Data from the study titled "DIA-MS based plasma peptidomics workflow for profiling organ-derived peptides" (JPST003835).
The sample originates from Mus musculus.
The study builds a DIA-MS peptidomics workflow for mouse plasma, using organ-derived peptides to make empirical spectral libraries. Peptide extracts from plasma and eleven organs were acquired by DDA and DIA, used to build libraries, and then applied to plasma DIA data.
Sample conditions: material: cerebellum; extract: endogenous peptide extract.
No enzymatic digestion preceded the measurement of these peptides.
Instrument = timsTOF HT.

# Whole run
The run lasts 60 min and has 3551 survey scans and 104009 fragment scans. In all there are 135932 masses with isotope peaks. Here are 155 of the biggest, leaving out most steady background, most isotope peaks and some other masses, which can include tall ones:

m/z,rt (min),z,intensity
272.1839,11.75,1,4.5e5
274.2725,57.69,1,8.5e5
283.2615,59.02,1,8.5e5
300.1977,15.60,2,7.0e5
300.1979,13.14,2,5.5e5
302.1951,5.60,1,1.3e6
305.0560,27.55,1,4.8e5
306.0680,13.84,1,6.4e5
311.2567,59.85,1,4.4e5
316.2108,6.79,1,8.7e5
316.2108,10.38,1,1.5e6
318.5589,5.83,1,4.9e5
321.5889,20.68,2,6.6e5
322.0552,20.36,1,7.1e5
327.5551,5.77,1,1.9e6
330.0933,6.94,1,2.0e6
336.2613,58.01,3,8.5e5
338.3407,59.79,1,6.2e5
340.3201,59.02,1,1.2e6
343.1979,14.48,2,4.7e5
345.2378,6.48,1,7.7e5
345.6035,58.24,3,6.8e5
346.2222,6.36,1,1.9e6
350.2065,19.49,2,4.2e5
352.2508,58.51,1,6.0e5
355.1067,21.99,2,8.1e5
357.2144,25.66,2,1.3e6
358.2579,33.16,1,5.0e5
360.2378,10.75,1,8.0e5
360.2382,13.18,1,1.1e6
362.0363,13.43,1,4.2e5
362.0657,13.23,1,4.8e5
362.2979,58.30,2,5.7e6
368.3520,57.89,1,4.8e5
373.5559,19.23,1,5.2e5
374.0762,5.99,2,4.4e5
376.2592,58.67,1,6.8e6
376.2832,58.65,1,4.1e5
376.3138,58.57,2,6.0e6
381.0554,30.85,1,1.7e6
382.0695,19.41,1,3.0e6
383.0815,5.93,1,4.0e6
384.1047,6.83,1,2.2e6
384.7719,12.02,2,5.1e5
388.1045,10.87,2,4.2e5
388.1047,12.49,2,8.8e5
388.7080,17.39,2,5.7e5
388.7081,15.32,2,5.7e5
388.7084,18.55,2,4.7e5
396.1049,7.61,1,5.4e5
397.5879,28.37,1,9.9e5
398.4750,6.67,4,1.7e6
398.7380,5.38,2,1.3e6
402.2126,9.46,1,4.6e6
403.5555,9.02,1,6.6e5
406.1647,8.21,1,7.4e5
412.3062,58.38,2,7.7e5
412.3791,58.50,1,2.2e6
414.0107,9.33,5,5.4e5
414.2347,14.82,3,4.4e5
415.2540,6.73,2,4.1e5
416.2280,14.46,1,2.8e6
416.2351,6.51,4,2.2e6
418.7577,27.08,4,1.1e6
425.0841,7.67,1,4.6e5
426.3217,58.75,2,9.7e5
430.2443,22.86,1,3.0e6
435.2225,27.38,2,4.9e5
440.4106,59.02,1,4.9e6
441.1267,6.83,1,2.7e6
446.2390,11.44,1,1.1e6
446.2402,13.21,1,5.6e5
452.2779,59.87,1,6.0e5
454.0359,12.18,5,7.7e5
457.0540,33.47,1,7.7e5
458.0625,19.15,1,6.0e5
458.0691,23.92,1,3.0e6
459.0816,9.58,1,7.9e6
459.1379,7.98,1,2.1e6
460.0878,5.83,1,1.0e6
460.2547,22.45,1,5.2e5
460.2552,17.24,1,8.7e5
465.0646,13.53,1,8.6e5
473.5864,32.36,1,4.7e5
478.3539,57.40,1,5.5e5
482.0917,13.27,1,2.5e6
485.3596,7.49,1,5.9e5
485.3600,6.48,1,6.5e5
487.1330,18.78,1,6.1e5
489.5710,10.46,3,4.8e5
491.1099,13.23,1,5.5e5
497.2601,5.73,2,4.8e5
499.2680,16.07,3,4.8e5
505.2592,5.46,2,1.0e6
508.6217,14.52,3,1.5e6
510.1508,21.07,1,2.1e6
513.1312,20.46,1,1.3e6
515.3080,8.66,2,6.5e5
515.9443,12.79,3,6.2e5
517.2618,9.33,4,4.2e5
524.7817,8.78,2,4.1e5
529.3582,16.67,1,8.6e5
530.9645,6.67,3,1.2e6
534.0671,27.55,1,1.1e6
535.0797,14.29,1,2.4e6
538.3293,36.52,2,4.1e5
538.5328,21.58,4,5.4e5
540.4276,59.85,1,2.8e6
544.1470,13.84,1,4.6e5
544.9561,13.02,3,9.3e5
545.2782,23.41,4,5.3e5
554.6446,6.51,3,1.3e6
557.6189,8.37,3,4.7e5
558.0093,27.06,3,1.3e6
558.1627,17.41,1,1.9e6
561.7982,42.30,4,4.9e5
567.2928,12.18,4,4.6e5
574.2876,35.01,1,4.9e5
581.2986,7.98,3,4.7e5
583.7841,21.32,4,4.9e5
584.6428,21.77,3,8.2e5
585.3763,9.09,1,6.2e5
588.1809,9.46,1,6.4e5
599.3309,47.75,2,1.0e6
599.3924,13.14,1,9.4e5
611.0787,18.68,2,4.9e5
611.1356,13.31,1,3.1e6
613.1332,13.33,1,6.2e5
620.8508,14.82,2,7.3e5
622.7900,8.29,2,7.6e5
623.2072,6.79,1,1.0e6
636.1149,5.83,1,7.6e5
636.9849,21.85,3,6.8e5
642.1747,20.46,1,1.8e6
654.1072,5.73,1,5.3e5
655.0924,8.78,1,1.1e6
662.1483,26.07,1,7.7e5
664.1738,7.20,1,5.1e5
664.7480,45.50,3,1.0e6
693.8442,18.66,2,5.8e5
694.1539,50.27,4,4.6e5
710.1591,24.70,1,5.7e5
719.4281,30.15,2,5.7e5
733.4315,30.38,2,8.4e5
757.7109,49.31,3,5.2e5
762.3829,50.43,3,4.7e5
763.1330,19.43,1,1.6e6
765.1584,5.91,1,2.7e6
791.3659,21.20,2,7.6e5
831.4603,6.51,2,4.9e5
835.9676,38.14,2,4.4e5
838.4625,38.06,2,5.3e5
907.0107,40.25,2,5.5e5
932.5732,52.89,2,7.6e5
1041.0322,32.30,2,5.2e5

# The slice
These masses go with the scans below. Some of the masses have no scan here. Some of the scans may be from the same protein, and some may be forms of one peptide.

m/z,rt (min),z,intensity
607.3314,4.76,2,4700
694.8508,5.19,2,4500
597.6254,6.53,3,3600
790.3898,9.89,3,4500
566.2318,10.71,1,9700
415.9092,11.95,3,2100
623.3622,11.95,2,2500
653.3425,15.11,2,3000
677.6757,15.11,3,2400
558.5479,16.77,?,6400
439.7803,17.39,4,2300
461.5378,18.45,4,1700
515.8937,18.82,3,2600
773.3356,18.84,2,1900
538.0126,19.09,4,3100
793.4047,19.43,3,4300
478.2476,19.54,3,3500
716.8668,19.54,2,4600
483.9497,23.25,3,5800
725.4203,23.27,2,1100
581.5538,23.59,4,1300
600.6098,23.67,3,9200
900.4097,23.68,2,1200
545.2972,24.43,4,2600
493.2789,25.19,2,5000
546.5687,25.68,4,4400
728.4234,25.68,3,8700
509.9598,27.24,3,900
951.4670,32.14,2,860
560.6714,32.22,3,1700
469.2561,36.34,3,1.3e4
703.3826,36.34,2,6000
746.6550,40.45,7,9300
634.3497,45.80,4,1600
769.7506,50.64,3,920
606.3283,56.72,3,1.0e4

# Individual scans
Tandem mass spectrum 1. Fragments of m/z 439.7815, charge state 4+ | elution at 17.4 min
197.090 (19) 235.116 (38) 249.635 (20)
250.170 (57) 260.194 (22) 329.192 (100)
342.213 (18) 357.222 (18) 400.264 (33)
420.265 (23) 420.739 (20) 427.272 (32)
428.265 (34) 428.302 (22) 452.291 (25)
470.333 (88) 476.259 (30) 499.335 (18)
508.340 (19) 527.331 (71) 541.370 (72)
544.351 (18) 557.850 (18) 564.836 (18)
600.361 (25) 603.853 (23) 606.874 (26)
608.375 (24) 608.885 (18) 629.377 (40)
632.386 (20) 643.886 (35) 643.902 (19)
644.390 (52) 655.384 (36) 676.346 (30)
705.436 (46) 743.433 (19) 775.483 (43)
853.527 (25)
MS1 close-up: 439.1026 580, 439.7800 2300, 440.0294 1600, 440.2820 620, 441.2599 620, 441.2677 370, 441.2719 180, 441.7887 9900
Interpreted peaks:
m/z 260.194: y2
m/z 470.333: y4
m/z 541.370: y5
m/z 775.483: y7
m/z 452.291: y8 2+
m/z 329.192: b3
m/z 428.265: b4
m/z 527.331: b5
m/z 655.384: b6
m/z 853.527: b8
m/z 427.272: b8 2+
m/z 608.375: b11 2+
m/z 643.886: b12 2+
m/z 606.874: y11-NH3 2+
m/z 400.264: a4
m/z 499.335: a5
m/z 357.222: int TRV
m/z 629.377: int PHAPLI
m/z 644.390: b12 2+ isotope
Peptide: ATRVVQVVKPHAPLIK (prob. 99%)
Protein: Alpha-ketoglutarate dehydrogenase component 4 (Kgd4, Q9CQX8)

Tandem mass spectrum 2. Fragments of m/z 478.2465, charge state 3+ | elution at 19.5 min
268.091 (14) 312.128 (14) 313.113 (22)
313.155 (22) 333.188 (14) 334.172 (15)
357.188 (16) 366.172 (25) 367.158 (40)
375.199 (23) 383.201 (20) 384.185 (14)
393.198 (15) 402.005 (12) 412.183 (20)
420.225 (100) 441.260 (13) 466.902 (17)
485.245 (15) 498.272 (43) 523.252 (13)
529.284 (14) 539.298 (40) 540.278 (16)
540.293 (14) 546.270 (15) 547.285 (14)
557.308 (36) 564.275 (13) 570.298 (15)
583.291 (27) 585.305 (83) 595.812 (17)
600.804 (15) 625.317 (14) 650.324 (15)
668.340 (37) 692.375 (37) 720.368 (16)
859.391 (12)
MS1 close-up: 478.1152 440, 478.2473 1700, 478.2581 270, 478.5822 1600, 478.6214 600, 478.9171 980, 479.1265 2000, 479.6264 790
Interpreted peaks:
m/z 313.155: y2
m/z 498.272: y4
m/z 585.305: y5
m/z 595.812: y10 2+
m/z 557.308: b5
m/z 366.172: y6-NH3 2+
m/z 859.391: y7-NH3
m/z 312.128: b3-H2O
m/z 313.113: b3-NH3
m/z 412.183: b4-NH3
m/z 539.298: b5-H2O
m/z 540.278: b5-NH3
m/z 668.340: b6-NH3
m/z 625.317: b11-H2O 2+
m/z 420.225: int KQY
Peptide: QNSVKQYSGKFF (prob. 90%)
Protein: Heterogeneous nuclear ribonucleoprotein K (Hnrnpk, P61979)

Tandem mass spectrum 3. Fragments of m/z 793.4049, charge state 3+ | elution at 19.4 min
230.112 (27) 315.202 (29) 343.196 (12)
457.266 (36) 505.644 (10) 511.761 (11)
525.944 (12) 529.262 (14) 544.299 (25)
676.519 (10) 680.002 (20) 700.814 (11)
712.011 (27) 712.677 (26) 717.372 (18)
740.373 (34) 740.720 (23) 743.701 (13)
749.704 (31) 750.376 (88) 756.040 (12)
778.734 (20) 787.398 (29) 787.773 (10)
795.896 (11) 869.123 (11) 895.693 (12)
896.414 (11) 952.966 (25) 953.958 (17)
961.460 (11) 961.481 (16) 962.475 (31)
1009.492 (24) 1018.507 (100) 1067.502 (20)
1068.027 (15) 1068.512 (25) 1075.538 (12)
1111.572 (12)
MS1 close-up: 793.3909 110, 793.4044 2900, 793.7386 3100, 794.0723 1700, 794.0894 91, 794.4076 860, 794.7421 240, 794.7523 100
Interpreted peaks:
m/z 457.266: y4
m/z 544.299: y5
m/z 1018.507: y20 2+
m/z 230.112: b3
m/z 343.196: b4
m/z 511.761: b11 2+
m/z 961.481: b20 2+
m/z 1067.502: b22 2+
m/z 961.460: y19-NH3 2+
m/z 1009.492: y20-H2O 2+
m/z 952.966: b20-NH3 2+
m/z 315.202: a4
m/z 787.398: p-H2O 3+
Peptide: SAALPSHSSAISQHSKGSTSPDLL (prob. 90%)
Protein: Alpha-ketoglutarate dehydrogenase component 4 (Kgd4, Q9CQX8)

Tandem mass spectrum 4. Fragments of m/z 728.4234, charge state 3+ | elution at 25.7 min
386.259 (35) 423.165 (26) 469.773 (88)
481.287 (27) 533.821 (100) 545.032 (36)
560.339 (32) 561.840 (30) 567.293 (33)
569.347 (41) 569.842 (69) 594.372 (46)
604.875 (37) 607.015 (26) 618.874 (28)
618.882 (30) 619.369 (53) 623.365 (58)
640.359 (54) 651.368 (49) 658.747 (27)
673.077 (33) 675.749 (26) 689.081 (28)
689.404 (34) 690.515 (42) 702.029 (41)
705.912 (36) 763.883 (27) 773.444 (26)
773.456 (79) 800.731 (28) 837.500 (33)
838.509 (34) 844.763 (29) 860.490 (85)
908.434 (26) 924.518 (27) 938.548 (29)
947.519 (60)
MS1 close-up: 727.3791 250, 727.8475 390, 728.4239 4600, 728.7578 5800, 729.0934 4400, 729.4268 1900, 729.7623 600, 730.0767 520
Interpreted peaks:
m/z 773.456: y7
m/z 860.490: y8
m/z 947.519: y9
m/z 623.365: y12 2+
m/z 481.287: b5
m/z 594.372: b6
m/z 837.500: b9
m/z 938.548: b10
m/z 469.773: b10 2+
m/z 533.821: b11 2+
m/z 569.347: b12 2+
m/z 618.874: b13 2+
m/z 705.912: b15 2+
m/z 560.339: b12-H2O 2+
m/z 838.509: b9 isotope
Peptide: GRAPVISGVTKAVSSPTVSRLT (prob. 90%)
Protein: Tubulin polymerization-promoting protein (Tppp, Q7TQD2)

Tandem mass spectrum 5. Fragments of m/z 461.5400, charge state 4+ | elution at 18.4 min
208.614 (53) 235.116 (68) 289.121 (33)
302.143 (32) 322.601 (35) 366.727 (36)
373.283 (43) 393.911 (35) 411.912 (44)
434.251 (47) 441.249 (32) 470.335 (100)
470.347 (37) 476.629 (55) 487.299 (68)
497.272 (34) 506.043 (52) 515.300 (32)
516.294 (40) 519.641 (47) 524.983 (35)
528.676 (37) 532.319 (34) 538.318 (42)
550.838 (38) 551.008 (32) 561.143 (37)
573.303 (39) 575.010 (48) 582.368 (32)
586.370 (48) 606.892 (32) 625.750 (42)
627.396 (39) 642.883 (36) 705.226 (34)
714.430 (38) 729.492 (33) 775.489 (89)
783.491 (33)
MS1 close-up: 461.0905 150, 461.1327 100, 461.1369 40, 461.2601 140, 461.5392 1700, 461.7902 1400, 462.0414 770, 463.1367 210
Relative to scan 1, this peptide measures about 87.03 Da heavier. Shared peaks include scan 1's y4 and y7. Moved by the same mass: that scan's b4 to 515.300 (b5 here).
Interpreted peaks:
m/z 373.283: y3
m/z 470.335: y4
m/z 775.489: y7
m/z 528.676: y14 3+
m/z 208.614: b4 2+
m/z 515.300: b5
m/z 642.883: b12-H2O 2+
m/z 487.299: a5
m/z 434.251: int KPHA
m/z 516.294: int PHAPL
Peptide: SATRVVQVVKPHAPLIK (prob. 90%)
Protein: Alpha-ketoglutarate dehydrogenase component 4 (Kgd4, Q9CQX8)

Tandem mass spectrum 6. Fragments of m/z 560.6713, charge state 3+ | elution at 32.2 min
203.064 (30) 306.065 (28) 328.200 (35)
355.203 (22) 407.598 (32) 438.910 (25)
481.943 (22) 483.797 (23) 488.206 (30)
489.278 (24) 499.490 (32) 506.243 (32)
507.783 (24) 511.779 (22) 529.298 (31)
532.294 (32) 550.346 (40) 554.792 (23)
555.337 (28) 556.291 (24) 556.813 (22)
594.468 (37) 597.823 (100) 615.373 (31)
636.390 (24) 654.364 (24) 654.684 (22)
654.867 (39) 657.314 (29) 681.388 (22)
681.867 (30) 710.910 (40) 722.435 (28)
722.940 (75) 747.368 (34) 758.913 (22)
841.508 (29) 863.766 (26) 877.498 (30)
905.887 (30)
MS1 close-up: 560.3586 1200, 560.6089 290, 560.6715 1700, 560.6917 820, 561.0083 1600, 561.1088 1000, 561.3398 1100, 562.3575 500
Interpreted peaks:
m/z 615.373: y11 2+
m/z 722.435: y13 2+
m/z 597.823: b11 2+
m/z 654.364: b12 2+
m/z 710.910: b13 2+
m/z 532.294: b10-NH3 2+
Peptide: HVTLPRFGATNIILK (prob. 90%)
Protein: Acyl-CoA:lysophosphatidylglycerol acyltransferase 1 (Lpgat1, Q91YX5)

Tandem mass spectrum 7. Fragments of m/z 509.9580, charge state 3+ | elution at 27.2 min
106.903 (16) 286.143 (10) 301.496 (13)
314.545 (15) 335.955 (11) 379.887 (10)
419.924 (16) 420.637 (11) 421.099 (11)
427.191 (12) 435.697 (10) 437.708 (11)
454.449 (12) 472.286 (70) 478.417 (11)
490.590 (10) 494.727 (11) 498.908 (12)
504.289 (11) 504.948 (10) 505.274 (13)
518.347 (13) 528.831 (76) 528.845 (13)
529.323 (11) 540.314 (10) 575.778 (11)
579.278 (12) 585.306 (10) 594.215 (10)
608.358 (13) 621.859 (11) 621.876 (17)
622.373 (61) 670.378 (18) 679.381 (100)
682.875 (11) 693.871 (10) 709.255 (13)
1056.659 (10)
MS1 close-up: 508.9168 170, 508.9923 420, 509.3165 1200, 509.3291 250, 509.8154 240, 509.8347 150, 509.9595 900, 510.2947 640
Interpreted peaks:
m/z 472.286: y8 2+
m/z 1056.659: y9
m/z 528.831: y9 2+
m/z 621.876: y10 2+
m/z 679.381: y11 2+
m/z 286.143: b3
m/z 585.306: b5
m/z 670.378: y11-H2O 2+
m/z 682.875: b12-NH3 2+
m/z 504.289: p-NH3 3+
Peptide: GLDWLANQLKNKK (prob. 90%)
Protein: ADP-ribosylation factor 3 (Arf3, P61205)

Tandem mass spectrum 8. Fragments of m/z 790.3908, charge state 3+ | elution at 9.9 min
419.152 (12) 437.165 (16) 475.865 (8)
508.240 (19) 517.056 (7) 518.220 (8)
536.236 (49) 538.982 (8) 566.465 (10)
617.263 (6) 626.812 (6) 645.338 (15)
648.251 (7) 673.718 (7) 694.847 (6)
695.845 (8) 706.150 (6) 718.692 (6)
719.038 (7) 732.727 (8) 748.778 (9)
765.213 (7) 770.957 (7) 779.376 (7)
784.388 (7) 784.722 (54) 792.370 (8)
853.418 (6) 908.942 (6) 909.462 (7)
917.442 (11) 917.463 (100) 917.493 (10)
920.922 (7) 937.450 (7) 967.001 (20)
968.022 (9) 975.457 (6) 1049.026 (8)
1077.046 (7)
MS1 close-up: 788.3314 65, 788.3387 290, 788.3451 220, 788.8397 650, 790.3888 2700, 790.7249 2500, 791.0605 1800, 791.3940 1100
Interpreted peaks:
m/z 694.847: y13 2+
m/z 917.463: y17 2+
m/z 967.001: y18 2+
m/z 1077.046: y20 2+
m/z 437.165: b4
m/z 536.236: b5
m/z 908.942: y17-NH3 2+
m/z 419.152: b4-H2O
m/z 518.220: b5-H2O
m/z 508.240: a5
m/z 784.388: p-H2O 3+
m/z 784.722: p-NH3 3+
Peptide: ESGYVPGYKHAGTYDQKVQGGK (prob. 60%)
Protein: Tubulin polymerization-promoting protein (Tppp, Q7TQD2), if the peptide is right

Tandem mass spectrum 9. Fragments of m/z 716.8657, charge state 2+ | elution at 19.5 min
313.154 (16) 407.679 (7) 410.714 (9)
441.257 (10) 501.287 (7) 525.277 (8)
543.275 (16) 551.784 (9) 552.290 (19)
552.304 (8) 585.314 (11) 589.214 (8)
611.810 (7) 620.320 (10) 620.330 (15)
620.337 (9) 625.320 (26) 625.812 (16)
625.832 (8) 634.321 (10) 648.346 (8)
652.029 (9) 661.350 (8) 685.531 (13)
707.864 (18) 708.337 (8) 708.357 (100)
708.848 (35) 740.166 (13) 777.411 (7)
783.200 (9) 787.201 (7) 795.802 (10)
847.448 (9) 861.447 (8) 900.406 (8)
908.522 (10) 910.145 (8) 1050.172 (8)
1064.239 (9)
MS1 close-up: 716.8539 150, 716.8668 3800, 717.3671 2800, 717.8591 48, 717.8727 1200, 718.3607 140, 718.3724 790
Interpreted peaks:
m/z 313.154: y2
m/z 441.257: y3
m/z 585.314: y5
m/z 552.304: y9 2+
m/z 634.321: b11 2+
m/z 551.784: b10-H2O 2+
m/z 552.290: b10-NH3 2+
m/z 625.320: b11-H2O 2+
m/z 625.812: b11-NH3 2+
m/z 707.864: p-H2O 2+
m/z 708.357: p-NH3 2+
Peptide: QNSVKQYSGKFF (prob. 90%)
Protein: Heterogeneous nuclear ribonucleoprotein K (Hnrnpk, P61979)

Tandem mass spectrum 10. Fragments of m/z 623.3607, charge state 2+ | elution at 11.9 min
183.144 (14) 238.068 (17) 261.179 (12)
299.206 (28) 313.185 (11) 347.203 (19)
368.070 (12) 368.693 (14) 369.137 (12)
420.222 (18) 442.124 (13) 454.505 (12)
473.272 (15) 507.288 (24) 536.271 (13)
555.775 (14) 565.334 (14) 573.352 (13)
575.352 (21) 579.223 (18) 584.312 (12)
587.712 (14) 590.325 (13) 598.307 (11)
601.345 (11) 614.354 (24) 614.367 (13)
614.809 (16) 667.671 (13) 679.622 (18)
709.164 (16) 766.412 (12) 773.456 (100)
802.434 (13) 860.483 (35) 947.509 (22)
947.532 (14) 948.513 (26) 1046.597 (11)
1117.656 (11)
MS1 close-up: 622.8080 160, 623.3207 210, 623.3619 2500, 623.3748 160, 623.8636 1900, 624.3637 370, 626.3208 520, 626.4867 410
Relative to scan 4, the neutral mass is about 937.54 Da lighter. The peaks in common include that scan's y7, y8 and y9.
Interpreted peaks:
m/z 575.352: y5
m/z 773.456: y7
m/z 860.483: y8
m/z 947.509: y9
m/z 1046.597: y10
m/z 299.206: b3
m/z 473.272: b5
m/z 507.288: b10 2+
m/z 614.354: p-H2O 2+
m/z 948.513: y9 isotope
Peptide: KAVSSPTVSRLT (prob. 99%)
Protein: Tubulin polymerization-promoting protein (Tppp, Q7TQD2)

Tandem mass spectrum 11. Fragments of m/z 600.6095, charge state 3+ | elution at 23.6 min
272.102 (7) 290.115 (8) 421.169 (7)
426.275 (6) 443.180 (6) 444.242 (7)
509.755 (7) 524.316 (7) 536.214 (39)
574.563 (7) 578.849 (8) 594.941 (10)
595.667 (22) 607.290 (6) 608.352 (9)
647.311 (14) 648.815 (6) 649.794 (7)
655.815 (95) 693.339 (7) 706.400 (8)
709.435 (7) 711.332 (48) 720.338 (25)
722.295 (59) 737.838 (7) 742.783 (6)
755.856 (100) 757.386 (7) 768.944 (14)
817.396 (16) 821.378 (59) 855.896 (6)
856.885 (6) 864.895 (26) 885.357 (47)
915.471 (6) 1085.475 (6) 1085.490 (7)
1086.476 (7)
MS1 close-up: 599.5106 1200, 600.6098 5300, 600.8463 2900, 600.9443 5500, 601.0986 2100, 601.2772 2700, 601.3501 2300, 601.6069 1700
Interpreted peaks:
m/z 536.214: y4
m/z 722.295: y5
m/z 885.357: y6
m/z 443.180: y6 2+
m/z 1085.475: y8
m/z 607.290: y9 2+
m/z 655.815: y10 2+
m/z 720.338: y11 2+
m/z 755.856: y12 2+
m/z 821.378: y13 2+
m/z 864.895: y14 2+
m/z 290.115: b3
m/z 915.471: b9
m/z 647.311: y10-NH3 2+
m/z 711.332: y11-H2O 2+
m/z 855.896: y14-H2O 2+
m/z 594.941: p-NH3 3+
m/z 426.275: int PKTV
m/z 1086.476: y8 isotope
Peptide: ASMAEPKTVYWDRDM (prob. 99%)
Protein: Beta-2-microglobulin (B2m, P01887)

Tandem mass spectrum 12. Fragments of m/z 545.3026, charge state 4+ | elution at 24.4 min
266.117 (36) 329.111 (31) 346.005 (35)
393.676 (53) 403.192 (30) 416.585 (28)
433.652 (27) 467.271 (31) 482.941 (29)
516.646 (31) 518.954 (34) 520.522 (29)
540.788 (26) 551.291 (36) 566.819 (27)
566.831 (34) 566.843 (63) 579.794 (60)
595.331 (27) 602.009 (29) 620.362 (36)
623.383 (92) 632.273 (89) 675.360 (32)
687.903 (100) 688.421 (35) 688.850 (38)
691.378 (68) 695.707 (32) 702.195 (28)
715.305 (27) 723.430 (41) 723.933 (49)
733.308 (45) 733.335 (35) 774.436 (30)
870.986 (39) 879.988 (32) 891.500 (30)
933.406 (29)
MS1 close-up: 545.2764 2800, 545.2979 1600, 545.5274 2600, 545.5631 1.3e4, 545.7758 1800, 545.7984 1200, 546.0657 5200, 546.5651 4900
Interpreted peaks:
m/z 691.378: y5
m/z 891.500: y7
m/z 566.843: y9 2+
m/z 623.383: y10 2+
m/z 687.903: y11 2+
m/z 723.430: y12 2+
m/z 879.988: y15 2+
m/z 632.273: b6
m/z 733.335: b7
m/z 933.406: b9
m/z 870.986: y15-H2O 2+
m/z 715.305: b7-H2O
m/z 393.676: b8-H2O 2+
m/z 540.788: p-H2O 4+
m/z 723.933: y12 2+ isotope
Peptide: HQGPPDTAEIIKSLPQKYR (prob. 90%)
Protein: Alpha-ketoglutarate dehydrogenase component 4 (Kgd4, Q9CQX8)

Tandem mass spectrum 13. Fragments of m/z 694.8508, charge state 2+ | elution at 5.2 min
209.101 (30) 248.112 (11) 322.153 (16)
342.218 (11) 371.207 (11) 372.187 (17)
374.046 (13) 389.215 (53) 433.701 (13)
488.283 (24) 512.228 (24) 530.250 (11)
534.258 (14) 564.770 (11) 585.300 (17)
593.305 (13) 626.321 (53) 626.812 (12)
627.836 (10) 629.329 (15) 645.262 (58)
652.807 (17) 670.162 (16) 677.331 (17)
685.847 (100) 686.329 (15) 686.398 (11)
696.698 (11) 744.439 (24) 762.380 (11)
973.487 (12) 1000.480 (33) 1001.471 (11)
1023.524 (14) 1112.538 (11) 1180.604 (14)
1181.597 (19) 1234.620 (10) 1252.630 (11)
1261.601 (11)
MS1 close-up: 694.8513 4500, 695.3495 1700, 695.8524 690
Interpreted peaks:
m/z 389.215: y4
m/z 488.283: y5
m/z 744.439: y7
m/z 1180.604: y11
m/z 626.321: y12 2+
m/z 209.101: b2
m/z 645.262: b6
m/z 1000.480: b9
m/z 564.770: b10 2+
m/z 371.207: y4-H2O
m/z 372.187: y4-NH3
m/z 1234.620: y12-NH3
m/z 248.112: b3-H2O
m/z 512.228: b5-H2O
m/z 685.847: p-H2O 2+
m/z 686.329: p-NH3 2+
m/z 1181.597: y11 isotope
Peptide: HAGTYDQKVQGGK (prob. 99%)
Protein: Tubulin polymerization-promoting protein (Tppp, Q7TQD2)

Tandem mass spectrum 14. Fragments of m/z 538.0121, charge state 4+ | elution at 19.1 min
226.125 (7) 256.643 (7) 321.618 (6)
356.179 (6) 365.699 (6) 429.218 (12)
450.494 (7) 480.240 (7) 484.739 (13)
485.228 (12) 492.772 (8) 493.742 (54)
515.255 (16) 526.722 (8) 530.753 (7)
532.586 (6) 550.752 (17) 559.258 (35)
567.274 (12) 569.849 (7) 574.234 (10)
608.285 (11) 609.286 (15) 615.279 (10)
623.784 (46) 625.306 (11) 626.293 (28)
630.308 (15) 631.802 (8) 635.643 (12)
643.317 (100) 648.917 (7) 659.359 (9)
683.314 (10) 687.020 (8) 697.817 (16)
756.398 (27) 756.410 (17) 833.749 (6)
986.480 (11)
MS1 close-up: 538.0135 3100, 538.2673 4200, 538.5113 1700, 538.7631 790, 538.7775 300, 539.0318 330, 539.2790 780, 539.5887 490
Interpreted peaks:
m/z 515.255: y5
m/z 643.317: y6
m/z 756.398: y7
m/z 429.218: b7 2+
m/z 986.480: b8
m/z 493.742: b8 2+
m/z 559.258: b9 2+
m/z 623.784: b10 2+
m/z 635.643: b16 3+
m/z 625.306: y6-H2O
m/z 626.293: y6-NH3
m/z 356.179: b6-NH3 2+
m/z 484.739: b8-H2O 2+
m/z 485.228: b8-NH3 2+
m/z 550.752: b9-NH3 2+
m/z 615.279: b10-NH3 2+
Peptide: RKPMSQEEMEFIQRGGPE (prob. 90%)
Protein: Alpha-ketoglutarate dehydrogenase component 4 (Kgd4, Q9CQX8)

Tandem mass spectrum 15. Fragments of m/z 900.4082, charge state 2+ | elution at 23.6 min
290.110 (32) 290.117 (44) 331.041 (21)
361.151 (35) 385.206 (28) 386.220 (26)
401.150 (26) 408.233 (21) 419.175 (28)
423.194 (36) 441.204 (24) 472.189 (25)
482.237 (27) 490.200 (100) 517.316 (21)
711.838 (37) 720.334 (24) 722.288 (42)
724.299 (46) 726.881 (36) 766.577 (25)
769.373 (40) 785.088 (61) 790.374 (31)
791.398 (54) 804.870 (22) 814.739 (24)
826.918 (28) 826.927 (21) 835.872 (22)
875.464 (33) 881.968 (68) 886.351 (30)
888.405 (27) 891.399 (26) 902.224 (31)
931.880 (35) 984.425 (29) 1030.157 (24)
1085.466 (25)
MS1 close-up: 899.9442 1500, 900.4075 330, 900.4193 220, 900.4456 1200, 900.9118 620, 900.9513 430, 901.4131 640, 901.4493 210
Same neutral mass as scan 11, in a different charge state and at about the same time. The peaks in common include that scan's b3, y5, y8 and y11 2+.
Interpreted peaks:
m/z 722.288: y5
m/z 984.425: y7
m/z 1085.466: y8
m/z 720.334: y11 2+
m/z 290.117: b3
m/z 361.151: b4
m/z 490.200: b5
m/z 472.189: b5-H2O
m/z 891.399: p-H2O 2+
Peptide: ASMAEPKTVYWDRDM (prob. 90%)
Protein: Beta-2-microglobulin (B2m, P01887)

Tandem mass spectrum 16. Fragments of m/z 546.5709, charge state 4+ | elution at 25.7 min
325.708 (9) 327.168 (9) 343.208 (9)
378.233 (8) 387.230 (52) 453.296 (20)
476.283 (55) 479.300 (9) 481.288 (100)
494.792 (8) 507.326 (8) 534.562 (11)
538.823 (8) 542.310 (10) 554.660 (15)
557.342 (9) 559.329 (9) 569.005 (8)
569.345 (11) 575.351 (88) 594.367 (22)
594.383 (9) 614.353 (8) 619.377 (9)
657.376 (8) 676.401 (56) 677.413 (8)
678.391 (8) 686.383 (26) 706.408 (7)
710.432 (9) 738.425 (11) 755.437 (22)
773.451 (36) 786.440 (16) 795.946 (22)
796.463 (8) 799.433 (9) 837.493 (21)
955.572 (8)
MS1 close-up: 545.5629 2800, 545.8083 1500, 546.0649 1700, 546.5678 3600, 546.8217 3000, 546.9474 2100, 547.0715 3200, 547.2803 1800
Same neutral mass as scan 4, in a different charge state and at about the same time. Recurring here: that scan's b5, b6, b9, b12 2+ and y7.
Interpreted peaks:
m/z 476.283: y4
m/z 575.351: y5
m/z 676.401: y6
m/z 773.451: y7
m/z 387.230: y7 2+
m/z 657.376: y20 3+
m/z 481.288: b5
m/z 594.367: b6
m/z 738.425: b8
m/z 837.493: b9
m/z 569.345: b12 2+
m/z 557.342: y5-H2O
m/z 755.437: y7-H2O
m/z 614.353: y12-H2O 2+
m/z 786.440: y16-H2O 2+
m/z 795.946: b17-H2O 2+
m/z 453.296: a5
m/z 710.432: a8
m/z 542.310: p-NH3 4+
m/z 343.208: int VSR
Peptide: GRAPVISGVTKAVSSPTVSRLT (prob. 90%)
Protein: Tubulin polymerization-promoting protein (Tppp, Q7TQD2)

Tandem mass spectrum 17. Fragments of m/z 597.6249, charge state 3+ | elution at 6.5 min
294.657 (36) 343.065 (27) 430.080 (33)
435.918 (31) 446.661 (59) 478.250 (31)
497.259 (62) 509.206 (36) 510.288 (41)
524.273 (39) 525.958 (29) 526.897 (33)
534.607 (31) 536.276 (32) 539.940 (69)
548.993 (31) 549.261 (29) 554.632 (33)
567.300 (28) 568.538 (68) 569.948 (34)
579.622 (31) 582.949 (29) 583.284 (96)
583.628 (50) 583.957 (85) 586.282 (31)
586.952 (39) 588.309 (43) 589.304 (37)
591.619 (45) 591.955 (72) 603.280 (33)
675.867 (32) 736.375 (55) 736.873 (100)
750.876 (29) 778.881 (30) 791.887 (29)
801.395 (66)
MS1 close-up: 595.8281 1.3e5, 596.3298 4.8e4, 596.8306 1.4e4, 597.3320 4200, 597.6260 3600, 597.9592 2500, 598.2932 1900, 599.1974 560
Interpreted peaks:
m/z 588.309: y6
m/z 294.657: y6 2+
m/z 539.940: y16 3+
m/z 736.375: y15-NH3 2+
m/z 591.619: p-H2O 3+
m/z 591.955: p-NH3 3+
Peptide: [Acetyl]-MEGQTRSGSARPGTRTG (prob. 60%)
Protein: Phosphatidylinositol 4,5-bisphosphate 5-phosphatase A (Inpp5j, P59644), if the peptide is right

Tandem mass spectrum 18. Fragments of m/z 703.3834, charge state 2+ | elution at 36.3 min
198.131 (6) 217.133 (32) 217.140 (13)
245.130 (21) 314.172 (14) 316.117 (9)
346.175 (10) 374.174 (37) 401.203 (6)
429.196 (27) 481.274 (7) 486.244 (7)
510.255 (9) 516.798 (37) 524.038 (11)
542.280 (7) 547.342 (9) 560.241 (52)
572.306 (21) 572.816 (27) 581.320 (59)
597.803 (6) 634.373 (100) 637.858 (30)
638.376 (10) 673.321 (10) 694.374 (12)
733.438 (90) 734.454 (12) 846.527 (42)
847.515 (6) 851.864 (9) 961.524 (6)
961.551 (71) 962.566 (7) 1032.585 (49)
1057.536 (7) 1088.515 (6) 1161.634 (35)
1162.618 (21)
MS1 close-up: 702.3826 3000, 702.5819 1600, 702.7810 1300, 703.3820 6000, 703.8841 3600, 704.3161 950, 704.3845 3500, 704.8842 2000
Interpreted peaks:
m/z 547.342: y4
m/z 634.373: y5
m/z 733.438: y6
m/z 846.527: y7
m/z 961.551: y8
m/z 481.274: y8 2+
m/z 1032.585: y9
m/z 516.798: y9 2+
m/z 1161.634: y10
m/z 581.320: y10 2+
m/z 637.858: y11 2+
m/z 245.130: b2
m/z 374.174: b3
m/z 560.241: b5
m/z 673.321: b6
m/z 572.306: y10-H2O 2+
m/z 572.816: y10-NH3 2+
m/z 217.140: a2
m/z 346.175: a3
m/z 694.374: p-H2O 2+
m/z 314.172: int LEA
m/z 316.117: int EAD
m/z 429.196: int LEAD
Peptide: MLEADLVSKMLR (prob. 99%)
Protein: Tudor domain-containing protein 7 (Tdrd7, Q8K1H1)

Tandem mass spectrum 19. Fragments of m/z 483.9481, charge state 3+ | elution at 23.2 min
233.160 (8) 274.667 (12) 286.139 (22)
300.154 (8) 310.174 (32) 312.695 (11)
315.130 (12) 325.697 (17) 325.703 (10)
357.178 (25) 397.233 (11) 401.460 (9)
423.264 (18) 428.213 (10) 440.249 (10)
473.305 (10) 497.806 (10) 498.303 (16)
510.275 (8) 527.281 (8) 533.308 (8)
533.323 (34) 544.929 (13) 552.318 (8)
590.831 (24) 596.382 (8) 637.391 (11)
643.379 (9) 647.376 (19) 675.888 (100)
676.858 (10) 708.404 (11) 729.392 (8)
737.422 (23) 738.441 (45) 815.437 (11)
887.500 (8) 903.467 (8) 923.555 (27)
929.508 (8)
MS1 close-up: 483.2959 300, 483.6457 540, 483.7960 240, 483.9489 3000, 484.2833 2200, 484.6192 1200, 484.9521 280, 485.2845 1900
Interpreted peaks:
m/z 310.174: y2
m/z 423.264: y3
m/z 637.391: y5
m/z 738.441: y6
m/z 923.555: y8
m/z 497.806: y9 2+
m/z 533.323: y10 2+
m/z 590.831: y11 2+
m/z 647.376: y12 2+
m/z 675.888: y13 2+
m/z 527.281: b6
m/z 286.139: int GLD
m/z 300.154: int LDA
m/z 315.130: int DAAG
m/z 357.178: int GLDA
Peptide: VGLDAAGKTTILYK (prob. 99%)
Protein: ADP-ribosylation factor 3 (Arf3, P61205) (or a close relative)

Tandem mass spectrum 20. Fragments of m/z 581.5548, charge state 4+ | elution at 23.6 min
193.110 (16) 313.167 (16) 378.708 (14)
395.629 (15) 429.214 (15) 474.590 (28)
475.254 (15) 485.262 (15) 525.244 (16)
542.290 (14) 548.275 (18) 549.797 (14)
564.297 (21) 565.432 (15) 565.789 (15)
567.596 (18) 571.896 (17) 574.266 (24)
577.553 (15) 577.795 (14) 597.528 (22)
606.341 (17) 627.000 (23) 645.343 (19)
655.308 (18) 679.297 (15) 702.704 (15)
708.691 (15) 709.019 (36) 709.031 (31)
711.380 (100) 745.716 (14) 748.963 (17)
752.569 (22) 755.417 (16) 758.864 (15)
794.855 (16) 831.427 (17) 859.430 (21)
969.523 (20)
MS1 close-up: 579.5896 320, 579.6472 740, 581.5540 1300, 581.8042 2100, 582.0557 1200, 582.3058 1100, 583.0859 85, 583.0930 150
Interpreted peaks:
m/z 755.417: y6
m/z 969.523: y8
m/z 485.262: y8 2+
m/z 711.380: y12 2+
m/z 474.590: y12 3+
m/z 708.691: y18 3+
m/z 645.343: b6
m/z 831.427: y14-NH3 2+
m/z 313.167: b3-H2O
m/z 709.019: y18 3+ isotope
m/z 709.031: y18 3+ isotope
Peptide: AKMDAKQEPNLQVDHMNLLK (prob. 90%)
Protein: Nucleobindin-1 (Nucb1, Q02819)

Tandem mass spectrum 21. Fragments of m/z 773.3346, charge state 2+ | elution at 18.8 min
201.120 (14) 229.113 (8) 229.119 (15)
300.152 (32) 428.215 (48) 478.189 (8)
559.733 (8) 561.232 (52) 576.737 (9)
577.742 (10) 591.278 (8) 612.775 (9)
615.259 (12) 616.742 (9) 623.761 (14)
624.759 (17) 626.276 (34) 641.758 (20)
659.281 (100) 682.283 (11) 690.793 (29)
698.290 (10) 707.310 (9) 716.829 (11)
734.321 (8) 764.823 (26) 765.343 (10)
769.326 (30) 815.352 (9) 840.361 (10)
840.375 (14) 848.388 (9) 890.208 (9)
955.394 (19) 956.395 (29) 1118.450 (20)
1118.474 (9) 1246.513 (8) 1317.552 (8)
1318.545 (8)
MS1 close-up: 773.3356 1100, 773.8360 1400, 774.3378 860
Interpreted peaks:
m/z 561.232: y4
m/z 698.290: y5
m/z 769.326: y6
m/z 840.361: y7
m/z 955.394: y8
m/z 1118.450: y9
m/z 559.733: y9 2+
m/z 1246.513: y10
m/z 623.761: y10 2+
m/z 1317.552: y11
m/z 659.281: y11 2+
m/z 229.119: b2
m/z 300.152: b3
m/z 428.215: b4
m/z 591.278: b5
m/z 848.388: b8
m/z 626.276: b11 2+
m/z 690.793: b12 2+
m/z 707.310: y12-NH3 2+
m/z 682.283: b12-NH3 2+
m/z 201.120: a2
m/z 764.823: p-NH3 2+
m/z 1318.545: y11 isotope
Peptide: DLAQYDAAHHEEF (prob. 99%)
Protein: Nucleobindin-1 (Nucb1, Q02819)

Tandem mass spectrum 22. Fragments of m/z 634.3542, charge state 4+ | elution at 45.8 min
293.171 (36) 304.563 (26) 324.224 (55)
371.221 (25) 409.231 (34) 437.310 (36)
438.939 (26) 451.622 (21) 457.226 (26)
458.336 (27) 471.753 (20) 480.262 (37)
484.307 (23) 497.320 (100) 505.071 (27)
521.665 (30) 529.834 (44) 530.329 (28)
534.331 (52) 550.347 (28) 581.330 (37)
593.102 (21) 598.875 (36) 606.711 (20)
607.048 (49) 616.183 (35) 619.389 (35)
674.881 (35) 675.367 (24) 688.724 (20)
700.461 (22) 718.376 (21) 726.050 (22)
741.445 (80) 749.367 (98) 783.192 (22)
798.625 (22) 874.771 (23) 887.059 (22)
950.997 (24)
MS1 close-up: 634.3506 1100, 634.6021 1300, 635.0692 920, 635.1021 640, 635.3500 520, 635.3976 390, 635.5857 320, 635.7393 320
Interpreted peaks:
m/z 409.231: y3
m/z 749.367: y6
m/z 674.881: y11 2+
m/z 497.320: b5
m/z 741.445: b7
m/z 371.221: b7 2+
m/z 480.262: b9 2+
m/z 471.753: b9-NH3 2+
m/z 437.310: int IPLL
Peptide: ARVVAPFMSNIPLLLYPQDHPR (prob. 90%)
Protein: Prosaposin (Psap, Q61207)

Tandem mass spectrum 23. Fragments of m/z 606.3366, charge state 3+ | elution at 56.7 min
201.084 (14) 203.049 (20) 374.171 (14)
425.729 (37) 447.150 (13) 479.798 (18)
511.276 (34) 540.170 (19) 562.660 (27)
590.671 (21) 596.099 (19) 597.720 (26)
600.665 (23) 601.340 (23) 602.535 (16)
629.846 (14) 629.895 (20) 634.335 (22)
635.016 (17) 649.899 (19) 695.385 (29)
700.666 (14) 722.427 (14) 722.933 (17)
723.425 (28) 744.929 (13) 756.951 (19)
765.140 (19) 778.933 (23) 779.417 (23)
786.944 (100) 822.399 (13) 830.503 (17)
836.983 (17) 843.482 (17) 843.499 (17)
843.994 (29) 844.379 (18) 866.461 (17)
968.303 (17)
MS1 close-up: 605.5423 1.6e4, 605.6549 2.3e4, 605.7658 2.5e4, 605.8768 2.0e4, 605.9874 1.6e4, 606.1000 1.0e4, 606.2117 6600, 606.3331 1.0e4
Compared with scan 18, this peptide measures about 411.24 Da heavier. Recurring here: that scan's b3. Moved by the same mass, divided by the ion's charge: that scan's y9 2+ to 722.427 (y13 2+ here), y10 2+ to 786.944 (y14 2+ here), y11 2+ to 843.482 (y15 2+ here).
Interpreted peaks:
m/z 830.503: y7
m/z 479.798: y8 2+
m/z 722.427: y13 2+
m/z 786.944: y14 2+
m/z 843.482: y15 2+
m/z 562.660: y15 3+
m/z 374.171: b3
m/z 779.417: b14 2+
m/z 600.665: p-NH3 3+
m/z 722.933: y13 2+ isotope
Peptide: MLEADLVSKMLRAVLQ (prob. 90%)
Protein: Tudor domain-containing protein 7 (Tdrd7, Q8K1H1)

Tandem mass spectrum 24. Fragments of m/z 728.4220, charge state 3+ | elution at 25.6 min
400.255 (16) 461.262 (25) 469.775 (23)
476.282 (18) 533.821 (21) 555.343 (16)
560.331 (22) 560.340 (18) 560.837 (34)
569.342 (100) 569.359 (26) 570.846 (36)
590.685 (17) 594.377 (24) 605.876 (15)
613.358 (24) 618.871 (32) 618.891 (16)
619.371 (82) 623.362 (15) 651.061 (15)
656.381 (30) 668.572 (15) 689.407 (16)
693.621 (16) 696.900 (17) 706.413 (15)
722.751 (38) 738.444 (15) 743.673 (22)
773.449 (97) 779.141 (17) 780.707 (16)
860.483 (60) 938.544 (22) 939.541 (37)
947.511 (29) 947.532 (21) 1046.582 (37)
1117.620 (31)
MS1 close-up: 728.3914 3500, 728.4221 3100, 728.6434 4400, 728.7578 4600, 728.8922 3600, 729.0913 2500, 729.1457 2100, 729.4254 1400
The same precursor as scan 4 and at about the same time. Shared peaks include that scan's b10 2+, b11 2+, b12 2+, b13 2+, y7, y8, y9 and y12 2+.
Interpreted peaks:
m/z 476.282: y4
m/z 773.449: y7
m/z 860.483: y8
m/z 947.511: y9
m/z 1046.582: y10
m/z 1117.620: y11
m/z 623.362: y12 2+
m/z 594.377: b6
m/z 938.544: b10
m/z 469.775: b10 2+
m/z 533.821: b11 2+
m/z 569.342: b12 2+
m/z 618.871: b13 2+
m/z 461.262: b10-NH3 2+
m/z 560.331: b12-H2O 2+
m/z 696.900: b15-H2O 2+
m/z 722.751: p-NH3 3+
m/z 400.255: int VTKA
Peptide: GRAPVISGVTKAVSSPTVSRLT (prob. 90%)
Protein: Tubulin polymerization-promoting protein (Tppp, Q7TQD2)

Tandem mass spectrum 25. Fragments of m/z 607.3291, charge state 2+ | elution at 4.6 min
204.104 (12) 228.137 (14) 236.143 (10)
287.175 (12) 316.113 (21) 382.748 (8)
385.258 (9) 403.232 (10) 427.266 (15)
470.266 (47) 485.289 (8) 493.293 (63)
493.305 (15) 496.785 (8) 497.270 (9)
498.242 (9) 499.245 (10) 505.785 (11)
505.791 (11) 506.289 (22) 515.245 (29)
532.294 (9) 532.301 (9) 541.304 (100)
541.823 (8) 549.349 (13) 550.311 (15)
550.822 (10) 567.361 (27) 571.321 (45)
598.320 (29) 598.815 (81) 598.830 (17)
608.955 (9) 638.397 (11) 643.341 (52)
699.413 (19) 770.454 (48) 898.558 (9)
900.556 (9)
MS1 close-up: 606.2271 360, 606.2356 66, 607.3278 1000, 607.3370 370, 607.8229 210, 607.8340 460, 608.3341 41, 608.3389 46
Interpreted peaks:
m/z 403.232: y4
m/z 571.321: y6
m/z 699.413: y7
m/z 770.454: y8
m/z 493.293: y10 2+
m/z 316.113: b3
m/z 515.245: b5
m/z 643.341: b6
m/z 470.266: b9 2+
m/z 505.785: b10 2+
m/z 541.304: b11 2+
m/z 496.785: b10-H2O 2+
m/z 497.270: b10-NH3 2+
m/z 532.301: b11-H2O 2+
m/z 598.320: p-H2O 2+
m/z 598.815: p-NH3 2+
Peptide: [Acetyl]-ADSKAKPAKAAN (prob. 99%)
Protein: Tubulin polymerization-promoting protein (Tppp, Q7TQD2)

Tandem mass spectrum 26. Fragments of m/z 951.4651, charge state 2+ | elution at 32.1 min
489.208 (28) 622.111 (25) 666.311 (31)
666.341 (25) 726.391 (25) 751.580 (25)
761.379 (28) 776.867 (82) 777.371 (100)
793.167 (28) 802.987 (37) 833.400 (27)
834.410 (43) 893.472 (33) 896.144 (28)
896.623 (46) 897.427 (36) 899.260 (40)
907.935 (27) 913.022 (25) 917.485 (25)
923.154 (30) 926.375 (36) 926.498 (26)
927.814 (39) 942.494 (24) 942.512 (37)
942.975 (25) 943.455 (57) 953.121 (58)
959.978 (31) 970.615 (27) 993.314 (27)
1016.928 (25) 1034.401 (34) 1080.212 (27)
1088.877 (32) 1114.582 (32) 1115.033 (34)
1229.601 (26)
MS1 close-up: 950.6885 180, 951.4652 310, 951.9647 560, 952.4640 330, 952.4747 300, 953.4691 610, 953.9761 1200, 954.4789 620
Interpreted peaks: none made
Peptide: unknown

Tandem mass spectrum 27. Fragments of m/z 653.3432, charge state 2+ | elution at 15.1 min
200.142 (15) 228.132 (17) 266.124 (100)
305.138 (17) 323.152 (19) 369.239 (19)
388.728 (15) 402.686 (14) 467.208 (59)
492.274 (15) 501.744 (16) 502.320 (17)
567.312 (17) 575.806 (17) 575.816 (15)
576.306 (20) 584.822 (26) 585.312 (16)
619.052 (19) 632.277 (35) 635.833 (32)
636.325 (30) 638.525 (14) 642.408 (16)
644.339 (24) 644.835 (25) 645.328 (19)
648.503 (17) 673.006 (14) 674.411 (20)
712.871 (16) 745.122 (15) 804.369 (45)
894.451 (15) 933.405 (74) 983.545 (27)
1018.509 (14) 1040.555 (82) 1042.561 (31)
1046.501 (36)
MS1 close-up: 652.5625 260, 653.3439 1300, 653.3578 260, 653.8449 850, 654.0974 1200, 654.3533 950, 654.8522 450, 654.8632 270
Interpreted peaks:
m/z 502.320: y4
m/z 674.411: y6
m/z 983.545: y9
m/z 492.274: y9 2+
m/z 1040.555: y10
m/z 584.822: y11 2+
m/z 266.124: b2
m/z 323.152: b3
m/z 632.277: b6
m/z 804.369: b8
m/z 402.686: b8 2+
m/z 933.405: b9
m/z 467.208: b9 2+
m/z 1046.501: b10
m/z 575.806: y11-H2O 2+
m/z 576.306: y11-NH3 2+
m/z 305.138: b3-H2O
m/z 644.339: p-H2O 2+
m/z 644.835: p-NH3 2+
Peptide: HQGPPDTAEIIK (prob. 99%)
Protein: Alpha-ketoglutarate dehydrogenase component 4 (Kgd4, Q9CQX8)

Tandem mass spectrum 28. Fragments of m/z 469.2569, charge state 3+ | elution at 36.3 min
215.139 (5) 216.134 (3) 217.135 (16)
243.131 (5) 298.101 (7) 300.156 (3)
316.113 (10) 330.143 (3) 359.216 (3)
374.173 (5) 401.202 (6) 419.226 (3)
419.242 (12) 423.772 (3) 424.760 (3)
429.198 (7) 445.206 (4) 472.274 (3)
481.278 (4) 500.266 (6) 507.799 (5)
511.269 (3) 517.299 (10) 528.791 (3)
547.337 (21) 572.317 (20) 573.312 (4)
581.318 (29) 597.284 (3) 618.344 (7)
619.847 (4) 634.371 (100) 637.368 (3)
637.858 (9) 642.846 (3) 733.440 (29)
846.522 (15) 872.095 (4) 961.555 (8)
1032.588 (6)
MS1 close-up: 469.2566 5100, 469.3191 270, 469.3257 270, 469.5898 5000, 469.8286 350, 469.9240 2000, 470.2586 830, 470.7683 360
Same neutral mass as scan 18, in a different charge state and at about the same time. Shared peaks include that scan's y5, y6, y7, y8, y8 2+, y9, y10 2+ and y11 2+.
Interpreted peaks:
m/z 419.242: y3
m/z 547.337: y4
m/z 634.371: y5
m/z 733.440: y6
m/z 846.522: y7
m/z 961.555: y8
m/z 481.278: y8 2+
m/z 1032.588: y9
m/z 581.318: y10 2+
m/z 637.858: y11 2+
m/z 374.173: b3
m/z 445.206: b4
m/z 472.274: y8-H2O 2+
m/z 507.799: y9-H2O 2+
m/z 572.317: y10-H2O 2+
m/z 217.135: a2
m/z 216.134: int SK
m/z 298.101: int EAD-H2O
m/z 300.156: int ADL
m/z 316.113: int EAD
m/z 429.198: int LEAD
Peptide: MLEADLVSKMLR (prob. 99%)
Protein: Tudor domain-containing protein 7 (Tdrd7, Q8K1H1)

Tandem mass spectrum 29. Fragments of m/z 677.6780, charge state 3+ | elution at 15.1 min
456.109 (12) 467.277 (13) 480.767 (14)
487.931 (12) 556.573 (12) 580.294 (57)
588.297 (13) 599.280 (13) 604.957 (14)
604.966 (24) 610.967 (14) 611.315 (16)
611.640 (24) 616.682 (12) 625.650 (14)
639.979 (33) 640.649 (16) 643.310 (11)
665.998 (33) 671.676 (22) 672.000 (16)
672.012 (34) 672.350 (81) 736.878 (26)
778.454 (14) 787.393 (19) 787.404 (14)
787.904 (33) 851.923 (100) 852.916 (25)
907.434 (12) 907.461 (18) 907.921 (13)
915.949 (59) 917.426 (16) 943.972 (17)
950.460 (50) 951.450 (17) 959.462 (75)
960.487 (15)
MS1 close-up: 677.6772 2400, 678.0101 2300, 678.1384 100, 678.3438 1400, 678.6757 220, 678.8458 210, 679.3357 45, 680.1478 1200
Interpreted peaks:
m/z 580.294: y10 2+
m/z 672.350: y12 2+
m/z 736.878: y13 2+
m/z 787.404: y14 2+
m/z 851.923: y15 2+
m/z 915.949: y16 2+
m/z 610.967: y16 3+
m/z 959.462: y17 2+
m/z 639.979: y17 3+
m/z 907.461: b16 2+
m/z 907.434: y16-NH3 2+
m/z 950.460: y17-H2O 2+
m/z 671.676: p-H2O 3+
m/z 672.000: p-NH3 3+
m/z 672.012: p-H2O 3+ isotope
Peptide: LSQETEALGRSQDRLEAQ (prob. 90%)
Protein: Nucleobindin-1 (Nucb1, Q02819)

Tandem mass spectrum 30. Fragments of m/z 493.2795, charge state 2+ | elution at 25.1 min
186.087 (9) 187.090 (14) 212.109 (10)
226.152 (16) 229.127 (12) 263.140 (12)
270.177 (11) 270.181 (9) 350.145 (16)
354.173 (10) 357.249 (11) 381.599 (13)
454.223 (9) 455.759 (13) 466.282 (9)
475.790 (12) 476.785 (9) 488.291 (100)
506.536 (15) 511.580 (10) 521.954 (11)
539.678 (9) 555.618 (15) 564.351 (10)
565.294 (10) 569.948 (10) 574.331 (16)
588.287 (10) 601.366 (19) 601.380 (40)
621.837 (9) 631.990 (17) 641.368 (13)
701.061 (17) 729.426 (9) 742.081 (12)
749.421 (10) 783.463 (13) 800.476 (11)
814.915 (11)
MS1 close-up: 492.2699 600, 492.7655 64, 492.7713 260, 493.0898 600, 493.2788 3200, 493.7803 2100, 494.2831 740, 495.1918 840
Interpreted peaks:
m/z 263.140: y2
m/z 488.291: y4
m/z 601.380: y5
m/z 729.426: y6
m/z 800.476: y7
m/z 186.087: b2
m/z 229.127: a3
Peptide: GQAQIPKLM (prob. 99%)
Protein: 5'-3' exoribonuclease 2 (Xrn2, Q9DBR1)

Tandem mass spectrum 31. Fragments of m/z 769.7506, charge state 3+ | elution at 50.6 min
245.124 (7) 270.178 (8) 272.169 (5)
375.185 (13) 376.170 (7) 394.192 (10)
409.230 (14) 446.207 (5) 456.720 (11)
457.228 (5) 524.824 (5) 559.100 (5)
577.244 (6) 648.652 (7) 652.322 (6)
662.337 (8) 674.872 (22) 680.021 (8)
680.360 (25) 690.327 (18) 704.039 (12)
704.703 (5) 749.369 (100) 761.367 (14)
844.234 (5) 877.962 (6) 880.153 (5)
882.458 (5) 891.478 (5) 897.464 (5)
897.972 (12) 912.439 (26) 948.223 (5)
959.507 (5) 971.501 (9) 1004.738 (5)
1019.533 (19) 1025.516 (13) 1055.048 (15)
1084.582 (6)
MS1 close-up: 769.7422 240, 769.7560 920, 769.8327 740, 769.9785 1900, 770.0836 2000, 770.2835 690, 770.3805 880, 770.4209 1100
Relative to scan 22, this peptide measures about 227.16 Da lighter. Recurring here: scan 22's y3, y6 and y11 2+.
Interpreted peaks:
m/z 272.169: y2
m/z 409.230: y3
m/z 652.322: y5
m/z 749.369: y6
m/z 375.185: y6 2+
m/z 912.439: y7
m/z 456.720: y7 2+
m/z 1025.516: y8
m/z 674.872: y11 2+
m/z 897.464: y15 2+
m/z 1019.533: y17 2+
m/z 680.021: y17 3+
m/z 1055.048: y18 2+
m/z 270.178: b3
m/z 959.507: b9
m/z 376.170: int PFM
m/z 446.207: int MSNI
m/z 577.244: int PFMSN
m/z 690.327: int PFMSNI
Peptide: VVAPFMSNIPLLLYPQDHPR (prob. 99%)
Protein: Prosaposin (Psap, Q61207)

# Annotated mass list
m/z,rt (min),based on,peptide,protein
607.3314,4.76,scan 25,[Acetyl]-ADSKAKPAKAAN,Tppp
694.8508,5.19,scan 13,HAGTYDQKVQGGK,Tppp
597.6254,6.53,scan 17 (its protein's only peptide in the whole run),[Acetyl]-MEGQTRSGSARPGTRTG (uncertain),"Inpp5j, if the peptide is right (rests on one peptide)"
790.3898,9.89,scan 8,ESGYVPGYKHAGTYDQKVQGGK (uncertain),"Tppp, if the peptide is right"
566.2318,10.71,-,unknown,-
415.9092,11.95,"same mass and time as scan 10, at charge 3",KAVSSPTVSRLT,Tppp
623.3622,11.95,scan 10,KAVSSPTVSRLT,Tppp
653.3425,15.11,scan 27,HQGPPDTAEIIK,Kgd4
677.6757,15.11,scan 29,LSQETEALGRSQDRLEAQ,Nucb1
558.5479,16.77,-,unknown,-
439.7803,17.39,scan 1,ATRVVQVVKPHAPLIK,Kgd4
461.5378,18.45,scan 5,SATRVVQVVKPHAPLIK,Kgd4
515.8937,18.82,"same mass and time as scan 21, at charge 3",DLAQYDAAHHEEF,Nucb1
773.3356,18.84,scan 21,DLAQYDAAHHEEF,Nucb1
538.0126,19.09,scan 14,RKPMSQEEMEFIQRGGPE,Kgd4
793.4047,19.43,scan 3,SAALPSHSSAISQHSKGSTSPDLL,Kgd4
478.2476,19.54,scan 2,QNSVKQYSGKFF,Hnrnpk
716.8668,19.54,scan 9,QNSVKQYSGKFF,Hnrnpk
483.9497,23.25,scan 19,VGLDAAGKTTILYK,Arf3 (or a close relative)
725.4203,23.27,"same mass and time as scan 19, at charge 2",VGLDAAGKTTILYK,Arf3 (or a close relative)
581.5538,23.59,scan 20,AKMDAKQEPNLQVDHMNLLK,Nucb1
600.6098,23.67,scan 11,ASMAEPKTVYWDRDM,B2m
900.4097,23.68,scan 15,ASMAEPKTVYWDRDM,B2m
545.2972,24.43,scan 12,HQGPPDTAEIIKSLPQKYR,Kgd4
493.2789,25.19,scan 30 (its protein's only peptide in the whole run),GQAQIPKLM,Xrn2 (rests on one peptide)
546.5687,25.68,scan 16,GRAPVISGVTKAVSSPTVSRLT,Tppp
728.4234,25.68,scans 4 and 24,GRAPVISGVTKAVSSPTVSRLT,Tppp
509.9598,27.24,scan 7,GLDWLANQLKNKK,Arf3
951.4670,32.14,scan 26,unknown,-
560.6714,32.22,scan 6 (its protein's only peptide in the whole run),HVTLPRFGATNIILK,Lpgat1 (rests on one peptide)
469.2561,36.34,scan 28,MLEADLVSKMLR,Tdrd7
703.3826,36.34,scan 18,MLEADLVSKMLR,Tdrd7
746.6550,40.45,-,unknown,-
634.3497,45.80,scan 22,ARVVAPFMSNIPLLLYPQDHPR,Psap
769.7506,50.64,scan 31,VVAPFMSNIPLLLYPQDHPR,Psap
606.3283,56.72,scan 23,MLEADLVSKMLRAVLQ,Tdrd7

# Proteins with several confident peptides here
- Scans 1, 3, 5, 12, 14 and 27: 6 peptides of Alpha-ketoglutarate dehydrogenase component 4 (Kgd4, Q9CQX8). These scans cover residues 7-23, 41-64 and 66-102 of its 102 residues.
- Scans 4, 10, 13, 16, 24 and 25: 4 peptides of Tubulin polymerization-promoting protein (Tppp, Q7TQD2). These scans cover residues 2-13, 145-166 and 206-218 of its 218 residues. Scan 8 may belong here too.
- Scans 7 and 19: 2 peptides of ADP-ribosylation factor 3 (Arf3, P61205). These scans cover residues 23-36 and 169-181 of its 181 residues. 1 of the peptides could also come from a close relative.
- Scans 18, 23 and 28: 2 peptides of Tudor domain-containing protein 7 (Tdrd7, Q8K1H1). These scans cover residues 1-16 of its 1086 residues.
- Scans 20, 21 and 29: 3 peptides of Nucleobindin-1 (Nucb1, Q02819). These scans cover residues 116-135, 163-175 and 367-384 of its 459 residues.
- Scans 22 and 31: 2 peptides of Prosaposin (Psap, Q61207). These scans cover residues 164-185 of its 557 residues.